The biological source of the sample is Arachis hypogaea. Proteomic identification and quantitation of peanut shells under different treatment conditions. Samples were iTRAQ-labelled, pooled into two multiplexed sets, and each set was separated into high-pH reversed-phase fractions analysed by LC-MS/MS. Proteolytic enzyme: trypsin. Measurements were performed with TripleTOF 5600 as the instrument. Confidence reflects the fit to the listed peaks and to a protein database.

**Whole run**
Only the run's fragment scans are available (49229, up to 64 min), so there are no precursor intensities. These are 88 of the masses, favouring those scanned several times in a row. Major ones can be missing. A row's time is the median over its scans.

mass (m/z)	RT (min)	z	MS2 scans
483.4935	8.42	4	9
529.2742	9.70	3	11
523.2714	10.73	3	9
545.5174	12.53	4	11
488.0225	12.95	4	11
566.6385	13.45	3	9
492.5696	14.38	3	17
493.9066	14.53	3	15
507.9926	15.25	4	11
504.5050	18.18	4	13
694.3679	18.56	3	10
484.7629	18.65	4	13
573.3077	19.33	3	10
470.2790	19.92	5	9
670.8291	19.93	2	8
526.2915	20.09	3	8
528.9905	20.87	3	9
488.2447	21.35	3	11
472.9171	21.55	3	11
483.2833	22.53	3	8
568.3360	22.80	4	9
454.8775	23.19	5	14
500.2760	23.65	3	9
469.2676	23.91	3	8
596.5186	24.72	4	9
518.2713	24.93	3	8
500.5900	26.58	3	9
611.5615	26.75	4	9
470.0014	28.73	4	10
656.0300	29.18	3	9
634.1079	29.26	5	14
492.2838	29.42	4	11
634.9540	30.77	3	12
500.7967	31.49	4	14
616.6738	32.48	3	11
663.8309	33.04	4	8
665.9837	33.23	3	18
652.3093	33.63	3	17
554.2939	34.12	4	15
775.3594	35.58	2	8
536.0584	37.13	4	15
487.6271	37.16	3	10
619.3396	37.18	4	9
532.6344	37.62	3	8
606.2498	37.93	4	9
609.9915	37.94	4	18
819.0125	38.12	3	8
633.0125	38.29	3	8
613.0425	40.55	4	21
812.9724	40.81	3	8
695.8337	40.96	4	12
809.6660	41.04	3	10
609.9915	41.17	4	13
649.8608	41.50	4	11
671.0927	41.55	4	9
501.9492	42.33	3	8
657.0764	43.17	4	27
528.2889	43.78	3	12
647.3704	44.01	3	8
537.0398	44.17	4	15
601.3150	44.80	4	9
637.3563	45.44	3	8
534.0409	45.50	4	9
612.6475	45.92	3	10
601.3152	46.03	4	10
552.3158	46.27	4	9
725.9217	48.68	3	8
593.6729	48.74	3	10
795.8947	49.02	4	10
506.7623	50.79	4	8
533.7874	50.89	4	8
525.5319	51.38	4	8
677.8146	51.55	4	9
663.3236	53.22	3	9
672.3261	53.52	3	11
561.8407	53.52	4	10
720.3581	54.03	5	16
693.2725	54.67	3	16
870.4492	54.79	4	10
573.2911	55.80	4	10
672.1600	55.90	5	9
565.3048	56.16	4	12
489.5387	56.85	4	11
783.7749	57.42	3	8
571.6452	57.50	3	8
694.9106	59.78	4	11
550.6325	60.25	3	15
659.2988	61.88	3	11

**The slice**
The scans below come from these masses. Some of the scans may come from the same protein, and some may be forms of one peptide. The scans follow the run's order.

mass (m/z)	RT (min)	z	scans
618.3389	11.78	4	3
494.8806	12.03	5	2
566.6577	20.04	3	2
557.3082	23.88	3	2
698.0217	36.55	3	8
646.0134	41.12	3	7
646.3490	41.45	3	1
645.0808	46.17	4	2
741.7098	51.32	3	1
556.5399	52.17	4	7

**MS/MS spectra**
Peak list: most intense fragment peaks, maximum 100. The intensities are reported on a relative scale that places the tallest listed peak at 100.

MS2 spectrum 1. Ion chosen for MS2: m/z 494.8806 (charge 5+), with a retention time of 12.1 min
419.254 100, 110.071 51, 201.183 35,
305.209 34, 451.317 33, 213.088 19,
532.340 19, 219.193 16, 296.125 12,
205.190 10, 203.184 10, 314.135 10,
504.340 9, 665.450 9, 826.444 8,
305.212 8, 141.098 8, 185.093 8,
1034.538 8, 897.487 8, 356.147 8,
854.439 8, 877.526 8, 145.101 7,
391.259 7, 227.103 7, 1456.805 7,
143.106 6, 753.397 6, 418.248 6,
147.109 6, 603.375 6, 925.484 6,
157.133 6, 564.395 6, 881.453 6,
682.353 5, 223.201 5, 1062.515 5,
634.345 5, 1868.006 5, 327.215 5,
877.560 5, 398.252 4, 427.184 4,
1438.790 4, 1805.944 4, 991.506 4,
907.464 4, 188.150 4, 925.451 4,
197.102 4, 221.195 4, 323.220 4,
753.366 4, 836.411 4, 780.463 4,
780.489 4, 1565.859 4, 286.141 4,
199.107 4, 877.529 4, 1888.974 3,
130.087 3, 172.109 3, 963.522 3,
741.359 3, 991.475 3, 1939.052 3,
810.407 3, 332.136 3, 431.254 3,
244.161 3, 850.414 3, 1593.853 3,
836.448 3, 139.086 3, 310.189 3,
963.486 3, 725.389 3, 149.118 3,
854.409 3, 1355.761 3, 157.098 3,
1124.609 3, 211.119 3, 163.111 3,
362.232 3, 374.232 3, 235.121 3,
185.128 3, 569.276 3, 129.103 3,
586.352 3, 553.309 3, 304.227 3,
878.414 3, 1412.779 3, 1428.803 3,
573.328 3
Candidate: (+304.21)-NIAIGRPEEATHPDTLK(+304.21)
Probability: 0.99
Annotated peaks: 451.32 is y1, 564.40 is y2, 665.45 is y3, 877.53 is y5, 1868.01 is y14, 1939.05 is y15, 419.25 is b1, 532.34 is b2, 603.38 is b3, 1355.76 is b10, 1456.81 is b11, 1593.85 is b12, 1805.94 is b14, 586.35 is b3-NH3, 634.35 is b9-NH3^2+, 1438.79 is b11-H2O, 1888.97 is b15-H2O, 391.26 is a1, 504.34 is a2, 1428.80 is a11, 1565.86 is a12, 296.13 is PDT-H2O internal, 314.14 is PDT internal, 327.22 is IGR internal, 356.15 is PEE internal, 398.25 is AIGR internal, 427.18 is PEEA internal, 110.07 is imm H, 305.21 is intact tag

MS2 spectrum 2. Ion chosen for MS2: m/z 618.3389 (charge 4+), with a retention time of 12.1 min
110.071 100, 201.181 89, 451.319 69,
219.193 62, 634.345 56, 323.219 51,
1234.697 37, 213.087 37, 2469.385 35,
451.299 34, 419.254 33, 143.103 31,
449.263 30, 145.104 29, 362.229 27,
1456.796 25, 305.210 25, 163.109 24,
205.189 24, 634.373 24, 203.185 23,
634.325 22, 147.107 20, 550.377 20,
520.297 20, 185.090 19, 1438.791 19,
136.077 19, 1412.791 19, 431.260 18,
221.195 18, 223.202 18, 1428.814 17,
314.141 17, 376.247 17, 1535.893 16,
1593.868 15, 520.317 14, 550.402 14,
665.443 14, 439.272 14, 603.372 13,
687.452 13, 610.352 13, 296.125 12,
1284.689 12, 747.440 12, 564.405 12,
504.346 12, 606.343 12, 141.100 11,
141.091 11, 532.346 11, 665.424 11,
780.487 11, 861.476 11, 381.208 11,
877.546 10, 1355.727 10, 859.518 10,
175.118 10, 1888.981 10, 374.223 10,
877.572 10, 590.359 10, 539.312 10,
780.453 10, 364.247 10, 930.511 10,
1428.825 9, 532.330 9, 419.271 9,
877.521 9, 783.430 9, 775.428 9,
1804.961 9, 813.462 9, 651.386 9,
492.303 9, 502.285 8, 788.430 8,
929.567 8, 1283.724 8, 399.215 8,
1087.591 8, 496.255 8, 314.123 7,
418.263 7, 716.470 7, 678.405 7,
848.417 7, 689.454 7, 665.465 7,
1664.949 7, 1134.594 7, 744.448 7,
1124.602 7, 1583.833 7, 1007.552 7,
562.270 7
The same neutral mass as scan 1, in a different charge state and at about the same time. The peaks in common include that scan's b2, b3, b11, b12, y1, y2, y3 and y5.
Candidate: (+304.21)-NIAIGRPEEATHPDTLK(+304.21)
Probability: 0.99
Annotated peaks: 451.32 is y1, 564.41 is y2, 665.44 is y3, 780.49 is y4, 877.52 is y5, 439.27 is y5^2+, 419.25 is b1, 532.35 is b2, 603.37 is b3, 716.47 is b4, 929.57 is b6, 1284.69 is b9, 1355.73 is b10, 678.41 is b10^2+, 1456.80 is b11, 1593.87 is b12, 859.52 is y5-H2O, 634.35 is b9-NH3^2+, 1438.79 is b11-H2O, 788.43 is b12-H2O^2+, 1888.98 is b15-H2O, 504.35 is a2, 1428.81 is a11, 110.07 is imm H, 305.21 is intact tag

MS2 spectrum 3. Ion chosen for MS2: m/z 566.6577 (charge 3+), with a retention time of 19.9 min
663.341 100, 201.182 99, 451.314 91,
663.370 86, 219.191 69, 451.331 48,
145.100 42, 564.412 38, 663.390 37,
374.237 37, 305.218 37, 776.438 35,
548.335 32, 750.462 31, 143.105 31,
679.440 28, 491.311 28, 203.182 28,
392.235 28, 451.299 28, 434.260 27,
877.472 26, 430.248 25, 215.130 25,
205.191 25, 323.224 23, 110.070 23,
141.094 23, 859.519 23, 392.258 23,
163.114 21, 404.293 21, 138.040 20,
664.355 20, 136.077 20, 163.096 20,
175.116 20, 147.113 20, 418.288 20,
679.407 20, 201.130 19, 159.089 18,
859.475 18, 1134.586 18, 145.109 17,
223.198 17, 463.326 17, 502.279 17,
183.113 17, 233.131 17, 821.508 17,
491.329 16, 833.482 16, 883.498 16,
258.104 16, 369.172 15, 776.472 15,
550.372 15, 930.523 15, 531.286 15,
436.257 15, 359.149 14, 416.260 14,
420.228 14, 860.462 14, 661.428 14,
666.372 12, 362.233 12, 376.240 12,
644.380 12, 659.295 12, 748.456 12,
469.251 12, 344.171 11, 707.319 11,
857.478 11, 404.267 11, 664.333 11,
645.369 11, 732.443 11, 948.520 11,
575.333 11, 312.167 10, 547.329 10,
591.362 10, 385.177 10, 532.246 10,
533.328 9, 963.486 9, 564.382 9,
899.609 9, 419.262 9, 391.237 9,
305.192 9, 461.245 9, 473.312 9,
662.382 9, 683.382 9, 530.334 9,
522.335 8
Candidate: (+304.21)-SVGDLTAADLK(+304.21)
Probability: 0.99
Annotated peaks: 451.31 is y1, 564.41 is y2, 679.44 is y3, 750.46 is y4, 821.51 is y5, 436.26 is y10^3+, 392.24 is b1, 491.31 is b2, 548.34 is b3, 663.37 is b4, 776.44 is b5, 877.47 is b6, 948.52 is b7, 1134.59 is b9, 661.43 is y3-H2O, 662.38 is y3-NH3, 732.44 is y4-H2O, 473.31 is b2-H2O, 530.33 is b3-H2O, 645.37 is b4-H2O, 859.48 is b6-H2O, 930.52 is b7-H2O, 463.33 is a2, 748.46 is a5, 258.10 is AAD internal, 359.15 is TAAD internal

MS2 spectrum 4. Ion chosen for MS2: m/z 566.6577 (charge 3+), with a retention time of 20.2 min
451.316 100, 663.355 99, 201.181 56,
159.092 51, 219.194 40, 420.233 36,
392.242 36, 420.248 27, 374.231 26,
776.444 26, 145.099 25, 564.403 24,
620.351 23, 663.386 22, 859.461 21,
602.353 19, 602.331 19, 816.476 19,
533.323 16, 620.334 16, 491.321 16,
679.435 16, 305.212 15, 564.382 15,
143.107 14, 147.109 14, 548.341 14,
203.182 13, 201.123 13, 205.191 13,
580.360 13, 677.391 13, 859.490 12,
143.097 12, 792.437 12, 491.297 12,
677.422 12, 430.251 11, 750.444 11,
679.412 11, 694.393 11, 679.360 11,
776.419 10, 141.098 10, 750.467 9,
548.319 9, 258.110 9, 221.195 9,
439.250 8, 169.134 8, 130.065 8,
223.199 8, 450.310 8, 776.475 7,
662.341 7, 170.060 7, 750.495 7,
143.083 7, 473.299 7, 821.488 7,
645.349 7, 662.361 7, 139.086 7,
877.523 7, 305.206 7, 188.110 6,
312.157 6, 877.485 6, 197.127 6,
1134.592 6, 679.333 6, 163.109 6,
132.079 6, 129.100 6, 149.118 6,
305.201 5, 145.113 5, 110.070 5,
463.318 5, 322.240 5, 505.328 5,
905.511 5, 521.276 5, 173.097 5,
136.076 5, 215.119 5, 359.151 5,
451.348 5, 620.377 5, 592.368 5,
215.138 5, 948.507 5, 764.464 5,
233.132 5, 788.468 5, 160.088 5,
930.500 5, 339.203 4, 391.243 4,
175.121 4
The same precursor as scan 3 and at about the same time. Recurring here: that scan's b5, b6, b7, b9, y1, y2, y3 and y4.
Candidate: (+304.21)-SVGDLTAADLK(+304.21)
Probability: 0.99
Annotated peaks: 451.32 is y1, 564.40 is y2, 679.44 is y3, 750.47 is y4, 821.49 is y5, 392.24 is b1, 491.32 is b2, 548.34 is b3, 663.36 is b4, 776.44 is b5, 877.49 is b6, 948.51 is b7, 1134.59 is b9, 905.51 is y6-NH3, 473.30 is b2-H2O, 645.35 is b4-H2O, 859.49 is b6-H2O, 930.50 is b7-H2O, 463.32 is a2, 258.11 is AAD internal, 359.15 is TAAD internal, 305.21 is intact tag

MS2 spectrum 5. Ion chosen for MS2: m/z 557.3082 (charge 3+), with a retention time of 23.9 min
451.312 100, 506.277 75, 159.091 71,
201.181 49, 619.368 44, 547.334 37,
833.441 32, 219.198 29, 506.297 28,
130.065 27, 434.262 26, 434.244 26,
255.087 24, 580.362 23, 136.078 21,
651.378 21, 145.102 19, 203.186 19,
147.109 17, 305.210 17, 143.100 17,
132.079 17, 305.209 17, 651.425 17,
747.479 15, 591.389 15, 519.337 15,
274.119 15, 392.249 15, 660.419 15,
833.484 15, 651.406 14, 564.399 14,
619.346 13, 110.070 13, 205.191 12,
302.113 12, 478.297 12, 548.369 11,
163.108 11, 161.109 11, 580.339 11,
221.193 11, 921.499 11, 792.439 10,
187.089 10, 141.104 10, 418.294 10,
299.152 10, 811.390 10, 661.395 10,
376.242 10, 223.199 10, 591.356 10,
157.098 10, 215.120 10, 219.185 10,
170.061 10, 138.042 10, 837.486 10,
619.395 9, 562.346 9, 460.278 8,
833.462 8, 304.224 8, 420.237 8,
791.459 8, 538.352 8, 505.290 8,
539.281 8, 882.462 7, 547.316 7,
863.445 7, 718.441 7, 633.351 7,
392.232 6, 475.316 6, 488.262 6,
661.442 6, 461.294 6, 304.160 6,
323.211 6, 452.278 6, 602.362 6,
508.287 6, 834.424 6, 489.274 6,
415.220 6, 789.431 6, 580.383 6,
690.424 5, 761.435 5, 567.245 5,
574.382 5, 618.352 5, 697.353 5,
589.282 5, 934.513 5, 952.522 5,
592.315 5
Candidate: (+304.21)-SNIVDWAEK(+304.21)
Probability: 0.99
Annotated peaks: 451.31 is y1, 580.36 is y2, 651.41 is y3, 837.49 is y4, 952.52 is y5, 392.25 is b1, 506.30 is b2, 619.37 is b3, 718.44 is b4, 833.46 is b5, 562.35 is y2-H2O, 934.51 is y5-H2O, 488.26 is b2-H2O, 489.27 is b2-NH3, 602.36 is b3-NH3, 478.30 is a2, 591.39 is a3, 159.09 is imm W, 305.21 is intact tag

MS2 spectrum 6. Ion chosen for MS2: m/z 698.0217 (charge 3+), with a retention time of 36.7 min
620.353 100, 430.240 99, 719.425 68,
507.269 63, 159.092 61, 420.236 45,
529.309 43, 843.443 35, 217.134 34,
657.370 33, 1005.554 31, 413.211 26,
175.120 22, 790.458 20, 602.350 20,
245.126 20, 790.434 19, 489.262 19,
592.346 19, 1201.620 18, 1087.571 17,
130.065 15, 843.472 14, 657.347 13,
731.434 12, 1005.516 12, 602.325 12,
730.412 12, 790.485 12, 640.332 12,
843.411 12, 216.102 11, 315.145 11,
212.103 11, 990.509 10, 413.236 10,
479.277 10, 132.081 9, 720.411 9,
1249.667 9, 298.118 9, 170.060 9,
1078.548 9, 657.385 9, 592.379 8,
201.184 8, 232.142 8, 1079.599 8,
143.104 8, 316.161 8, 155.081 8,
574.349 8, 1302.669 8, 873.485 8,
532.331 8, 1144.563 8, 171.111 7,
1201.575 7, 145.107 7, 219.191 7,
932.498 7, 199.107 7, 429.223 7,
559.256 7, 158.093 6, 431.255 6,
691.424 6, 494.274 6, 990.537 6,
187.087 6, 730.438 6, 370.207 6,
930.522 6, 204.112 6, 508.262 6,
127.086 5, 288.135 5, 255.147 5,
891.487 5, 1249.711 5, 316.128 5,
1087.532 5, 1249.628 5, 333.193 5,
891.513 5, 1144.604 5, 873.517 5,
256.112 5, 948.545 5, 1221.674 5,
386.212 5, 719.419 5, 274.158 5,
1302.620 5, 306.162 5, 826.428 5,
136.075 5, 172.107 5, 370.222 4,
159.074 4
Candidate: (+304.21)-DSIVATGGPFWQVPTGR
Probability: 0.99
Annotated peaks: 175.12 is y1, 232.14 is y2, 333.19 is y3, 430.24 is y4, 529.31 is y5, 657.37 is y6, 843.44 is y7, 990.51 is y8, 1087.57 is y9, 1144.60 is y10, 1201.62 is y11, 1302.67 is y12, 420.24 is b1, 507.27 is b2, 620.35 is b3, 719.43 is b4, 790.46 is b5, 891.51 is b6, 948.55 is b7, 1005.55 is b8, 1249.67 is b10, 158.09 is y1-NH3, 316.16 is y3-NH3, 413.21 is y4-NH3, 640.33 is y6-NH3, 826.43 is y7-NH3, 489.26 is b2-H2O, 602.35 is b3-H2O, 873.49 is b6-H2O, 930.52 is b7-H2O, 479.28 is a2, 592.35 is a3, 691.42 is a4, 1221.67 is a10, 127.09 is GP-CO internal, 155.08 is GP internal, 159.07 is TG internal, 171.11 is VA internal, 199.11 is PT internal, 212.10 is GGP internal, 216.10 is TGG internal, 217.13 is PF-CO internal, 245.13 is PF internal, 315.15 is WQ internal, 159.09 is imm W

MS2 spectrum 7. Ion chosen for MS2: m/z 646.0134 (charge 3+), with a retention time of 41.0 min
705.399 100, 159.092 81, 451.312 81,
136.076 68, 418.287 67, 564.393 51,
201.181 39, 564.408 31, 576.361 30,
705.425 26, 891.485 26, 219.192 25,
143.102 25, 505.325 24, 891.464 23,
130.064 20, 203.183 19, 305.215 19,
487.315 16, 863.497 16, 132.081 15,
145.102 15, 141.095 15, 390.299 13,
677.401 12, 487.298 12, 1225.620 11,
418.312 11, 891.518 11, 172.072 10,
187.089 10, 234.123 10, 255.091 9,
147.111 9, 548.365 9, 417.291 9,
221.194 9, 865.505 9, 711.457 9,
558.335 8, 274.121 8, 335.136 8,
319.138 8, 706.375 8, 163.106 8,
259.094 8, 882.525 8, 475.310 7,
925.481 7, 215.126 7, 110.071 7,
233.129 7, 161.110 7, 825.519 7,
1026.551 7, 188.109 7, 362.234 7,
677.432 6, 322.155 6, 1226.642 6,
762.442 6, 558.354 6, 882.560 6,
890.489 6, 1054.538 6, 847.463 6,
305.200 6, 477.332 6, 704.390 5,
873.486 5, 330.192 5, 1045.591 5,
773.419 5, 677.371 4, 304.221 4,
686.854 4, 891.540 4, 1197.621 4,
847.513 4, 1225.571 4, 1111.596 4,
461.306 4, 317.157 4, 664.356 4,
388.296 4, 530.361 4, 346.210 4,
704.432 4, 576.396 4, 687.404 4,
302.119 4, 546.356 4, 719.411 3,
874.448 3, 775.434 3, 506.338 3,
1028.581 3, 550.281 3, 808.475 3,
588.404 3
Candidate: (+304.21)-LSAEWYGNFLK(+304.21)
Probability: 0.99
Annotated peaks: 451.31 is y1, 564.41 is y2, 711.46 is y3, 825.52 is y4, 882.53 is y5, 1045.59 is y6, 418.29 is b1, 505.33 is b2, 576.36 is b3, 705.40 is b4, 891.49 is b5, 1054.54 is b6, 1111.60 is b7, 1225.62 is b8, 808.48 is y4-NH3, 865.51 is y5-NH3, 1028.58 is y6-NH3, 487.32 is b2-H2O, 558.35 is b3-H2O, 687.40 is b4-H2O, 873.49 is b5-H2O, 390.30 is a1, 477.33 is a2, 548.37 is a3, 677.40 is a4, 863.50 is a5, 1026.55 is a6, 1197.62 is a8, 172.07 is GN internal, 319.14 is GNF internal, 335.14 is YGN internal, 136.08 is imm Y, 159.09 is imm W, 305.22 is intact tag, 506.34 is b2 iso1, 1226.64 is b8 iso1

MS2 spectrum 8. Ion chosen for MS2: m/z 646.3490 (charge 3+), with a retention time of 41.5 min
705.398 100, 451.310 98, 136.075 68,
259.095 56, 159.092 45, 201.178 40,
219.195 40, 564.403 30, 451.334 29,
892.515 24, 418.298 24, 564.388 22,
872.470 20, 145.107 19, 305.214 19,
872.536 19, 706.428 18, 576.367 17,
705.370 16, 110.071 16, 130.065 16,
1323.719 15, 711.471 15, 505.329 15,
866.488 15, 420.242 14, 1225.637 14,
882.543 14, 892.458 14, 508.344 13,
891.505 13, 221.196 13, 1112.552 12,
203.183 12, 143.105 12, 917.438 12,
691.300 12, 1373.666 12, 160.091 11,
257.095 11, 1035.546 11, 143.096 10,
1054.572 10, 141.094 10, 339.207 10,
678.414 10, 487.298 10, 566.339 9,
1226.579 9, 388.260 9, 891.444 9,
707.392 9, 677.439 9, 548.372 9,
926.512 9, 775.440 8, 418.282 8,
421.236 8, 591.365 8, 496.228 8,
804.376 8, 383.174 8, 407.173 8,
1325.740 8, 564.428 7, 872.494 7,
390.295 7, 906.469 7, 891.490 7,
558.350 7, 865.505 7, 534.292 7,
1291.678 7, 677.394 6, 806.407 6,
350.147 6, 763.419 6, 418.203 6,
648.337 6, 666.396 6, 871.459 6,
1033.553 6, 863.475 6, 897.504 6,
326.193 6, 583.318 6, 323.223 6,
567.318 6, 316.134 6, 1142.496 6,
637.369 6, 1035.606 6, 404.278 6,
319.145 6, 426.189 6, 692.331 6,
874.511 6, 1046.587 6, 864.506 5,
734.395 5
Candidate: (+304.21)-LSAEWYGNFLK(+304.21) with an M+1 precursor
Probability: 0.75
Next best: (+304.21)-LSAEWYGN(+0.98)FLK(+304.21) (prob. 0.05); other (prob. 0.20)
The extra dalton could be deamidation or an isotope peak.
Annotated peaks for the leading candidate: 564.40 is y2, 711.47 is y3, 882.54 is y5, 418.30 is b1, 505.33 is b2, 576.37 is b3, 891.49 is b5, 865.51 is y5-NH3, 548.37 is a3, 319.15 is GNF internal, 407.17 is WYG internal, 136.08 is imm Y, 159.09 is imm W, 305.21 is intact tag

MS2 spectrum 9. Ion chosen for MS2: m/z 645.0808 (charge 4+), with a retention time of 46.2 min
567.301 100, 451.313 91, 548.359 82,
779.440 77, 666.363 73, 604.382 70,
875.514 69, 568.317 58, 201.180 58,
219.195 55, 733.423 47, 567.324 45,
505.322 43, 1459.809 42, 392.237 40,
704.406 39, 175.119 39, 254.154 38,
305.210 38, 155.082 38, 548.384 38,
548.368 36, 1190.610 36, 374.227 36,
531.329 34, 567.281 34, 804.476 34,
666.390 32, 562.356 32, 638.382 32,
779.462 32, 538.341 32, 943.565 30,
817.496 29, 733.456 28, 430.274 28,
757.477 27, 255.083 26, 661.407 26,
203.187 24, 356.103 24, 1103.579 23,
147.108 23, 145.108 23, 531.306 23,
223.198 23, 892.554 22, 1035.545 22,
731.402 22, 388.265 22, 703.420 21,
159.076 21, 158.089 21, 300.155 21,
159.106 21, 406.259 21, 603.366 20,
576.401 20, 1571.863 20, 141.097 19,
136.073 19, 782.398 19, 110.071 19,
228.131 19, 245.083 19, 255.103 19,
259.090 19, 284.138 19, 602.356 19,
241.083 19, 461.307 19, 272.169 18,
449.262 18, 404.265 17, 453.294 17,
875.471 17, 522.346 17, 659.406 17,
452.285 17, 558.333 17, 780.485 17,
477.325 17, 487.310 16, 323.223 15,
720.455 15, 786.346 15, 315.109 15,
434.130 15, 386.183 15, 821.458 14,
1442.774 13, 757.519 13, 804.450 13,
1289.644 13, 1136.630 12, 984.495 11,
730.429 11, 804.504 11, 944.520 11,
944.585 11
Candidate: (+304.21)-SLVEAAC(+57.02)PGVVSC(+57.02)ADILTLAAR
Probability: 0.99
Annotated peaks: 175.12 is y1, 159.11 is y3^2+, 430.27 is y4, 531.33 is y5, 757.48 is y7, 943.57 is y9, 1103.58 is y10, 1190.61 is y11, 1289.64 is y12, 392.24 is b1, 505.32 is b2, 604.38 is b3, 733.46 is b4, 804.48 is b5, 875.51 is b6, 1035.55 is b7, 158.09 is y1-NH3, 300.16 is y3-NH3, 487.31 is b2-H2O, 477.33 is a2, 576.40 is a3, 315.11 is C(+57.02)PG internal, 434.13 is SC(+57.02)AD internal, 305.21 is intact tag, 944.59 is y9 iso1

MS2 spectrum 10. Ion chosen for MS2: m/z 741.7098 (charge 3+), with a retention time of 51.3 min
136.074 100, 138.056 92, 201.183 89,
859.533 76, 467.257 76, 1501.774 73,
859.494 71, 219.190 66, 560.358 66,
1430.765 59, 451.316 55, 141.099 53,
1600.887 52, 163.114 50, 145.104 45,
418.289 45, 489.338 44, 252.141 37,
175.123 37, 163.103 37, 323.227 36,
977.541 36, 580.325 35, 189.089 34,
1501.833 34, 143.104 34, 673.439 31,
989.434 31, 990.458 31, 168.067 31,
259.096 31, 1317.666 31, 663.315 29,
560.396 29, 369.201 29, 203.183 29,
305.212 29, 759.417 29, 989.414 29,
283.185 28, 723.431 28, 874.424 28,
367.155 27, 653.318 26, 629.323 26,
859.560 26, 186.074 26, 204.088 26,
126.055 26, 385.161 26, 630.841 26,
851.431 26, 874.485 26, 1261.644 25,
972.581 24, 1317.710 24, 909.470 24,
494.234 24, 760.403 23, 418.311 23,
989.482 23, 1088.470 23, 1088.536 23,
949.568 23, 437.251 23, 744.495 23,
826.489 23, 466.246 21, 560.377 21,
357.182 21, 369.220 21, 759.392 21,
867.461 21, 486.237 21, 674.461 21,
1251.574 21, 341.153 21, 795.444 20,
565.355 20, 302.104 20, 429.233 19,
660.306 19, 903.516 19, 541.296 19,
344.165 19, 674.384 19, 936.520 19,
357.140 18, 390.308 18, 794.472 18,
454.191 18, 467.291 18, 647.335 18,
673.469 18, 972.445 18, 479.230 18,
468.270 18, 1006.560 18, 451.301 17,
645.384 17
Candidate: (+304.21)-LAALADLYVN(+0.98)DAFGTAHR
Probability: 0.98
Annotated peaks: 175.12 is y1, 541.30 is y5, 759.39 is y7, 874.42 is y8, 989.43 is y9, 1088.54 is y10, 1251.57 is y11, 418.29 is b1, 489.34 is b2, 560.38 is b3, 673.47 is b4, 744.50 is b5, 859.53 is b6, 972.58 is b7, 466.25 is y4-H2O, 467.26 is y4-NH3, 972.45 is y9-NH3, 486.24 is y9-H2O^2+, 390.31 is a1, 136.07 is imm Y, 305.21 is intact tag

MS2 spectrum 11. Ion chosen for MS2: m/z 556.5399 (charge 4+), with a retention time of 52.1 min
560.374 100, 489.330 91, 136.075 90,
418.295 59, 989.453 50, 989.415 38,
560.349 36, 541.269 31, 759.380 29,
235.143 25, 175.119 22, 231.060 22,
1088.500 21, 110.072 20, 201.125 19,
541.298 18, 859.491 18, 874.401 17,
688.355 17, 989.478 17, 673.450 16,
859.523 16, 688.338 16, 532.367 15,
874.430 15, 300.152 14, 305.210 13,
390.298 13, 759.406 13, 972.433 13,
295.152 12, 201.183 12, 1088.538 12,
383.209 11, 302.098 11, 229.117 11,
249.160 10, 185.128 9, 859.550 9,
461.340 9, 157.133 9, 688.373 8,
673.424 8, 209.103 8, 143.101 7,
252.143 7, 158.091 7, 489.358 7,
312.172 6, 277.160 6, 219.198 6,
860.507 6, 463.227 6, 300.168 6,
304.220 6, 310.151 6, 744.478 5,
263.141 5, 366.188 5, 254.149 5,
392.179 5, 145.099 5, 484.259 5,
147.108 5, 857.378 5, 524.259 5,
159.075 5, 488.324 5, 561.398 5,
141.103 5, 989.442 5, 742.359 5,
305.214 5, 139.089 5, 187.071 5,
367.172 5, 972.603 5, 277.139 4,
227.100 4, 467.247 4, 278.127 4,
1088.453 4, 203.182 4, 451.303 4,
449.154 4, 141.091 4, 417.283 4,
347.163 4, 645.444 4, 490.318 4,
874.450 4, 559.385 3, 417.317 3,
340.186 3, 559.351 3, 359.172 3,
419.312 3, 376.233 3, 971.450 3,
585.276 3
The same neutral mass as scan 10, at another charge. Recurring here: that scan's b3, b5, b6, y1, y5, y7, y8 and y9.
Candidate: (+304.21)-LAALADLYVN(+0.98)DAFGTAHR
Probability: 0.95
Annotated peaks: 175.12 is y1, 312.17 is y2, 383.21 is y3, 484.26 is y4, 541.30 is y5, 688.36 is y6, 759.38 is y7, 874.43 is y8, 989.44 is y9, 1088.50 is y10, 418.30 is b1, 489.33 is b2, 560.37 is b3, 673.45 is b4, 744.48 is b5, 859.52 is b6, 972.60 is b7, 158.09 is y1-NH3, 295.15 is y2-NH3, 366.19 is y3-NH3, 467.25 is y4-NH3, 524.26 is y5-NH3, 742.36 is y7-NH3, 857.38 is y8-NH3, 971.45 is y9-H2O, 972.43 is y9-NH3, 390.30 is a1, 461.34 is a2, 532.37 is a3, 157.13 is AL-CO internal, 159.08 is GT internal, 185.13 is AL internal, 187.07 is AD internal, 201.13 is DL-CO internal, 209.10 is AH internal, 229.12 is DL internal, 231.06 is N(+0.98)D internal, 235.14 is YV-CO internal, 263.14 is YV internal, 300.15 is LAD internal, 302.10 is N(+0.98)DA internal, 310.15 is TAH internal, 367.17 is GTAH internal, 392.18 is DLY internal, 110.07 is imm H, 136.08 is imm Y, 305.21 is intact tag

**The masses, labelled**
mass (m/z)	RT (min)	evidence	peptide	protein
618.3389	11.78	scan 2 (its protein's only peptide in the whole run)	(+304.21)-NIAIGRPEEATHPDTLK(+304.21)	TIP1 (rests on one peptide)
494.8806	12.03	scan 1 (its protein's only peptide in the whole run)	(+304.21)-NIAIGRPEEATHPDTLK(+304.21)	TIP1 (rests on one peptide)
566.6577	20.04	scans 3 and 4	(+304.21)-SVGDLTAADLK(+304.21)	Phosphoglycerate kinase (A0A445CEI5)
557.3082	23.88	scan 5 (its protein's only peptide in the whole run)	(+304.21)-SNIVDWAEK(+304.21)	SEC1 family transport protein SLY1 (A0A444ZT86) (rests on one peptide)
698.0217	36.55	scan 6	(+304.21)-DSIVATGGPFWQVPTGR	Peroxidase (A0A444Y6R0)
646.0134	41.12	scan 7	(+304.21)-LSAEWYGNFLK(+304.21)	Beta-glucosidase (A0A444YQV6)
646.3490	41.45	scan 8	(+304.21)-LSAEWYGNFLK(+304.21) with an M+1 precursor (uncertain)	Beta-glucosidase (A0A444YQV6), if the peptide is right
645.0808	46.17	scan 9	(+304.21)-SLVEAAC(+57.02)PGVVSC(+57.02)ADILTLAAR	Peroxidase (A0A444Y6R0)
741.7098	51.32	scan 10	(+304.21)-LAALADLYVN(+0.98)DAFGTAHR	Phosphoglycerate kinase (A0A445CEI5)
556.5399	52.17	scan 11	(+304.21)-LAALADLYVN(+0.98)DAFGTAHR	Phosphoglycerate kinase (A0A445CEI5)

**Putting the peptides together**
- Scans 3, 4, 10 and 11: 2 peptides of Phosphoglycerate kinase (Ahy_A07g035836, A0A445CEI5). These scans cover residues 88-98 and 220-237 of its 488 residues.
- Scans 6 and 9: 2 peptides of Peroxidase (Ahy_B08g093731, A0A444Y6R0). These scans cover residues 108-146 of its 327 residues.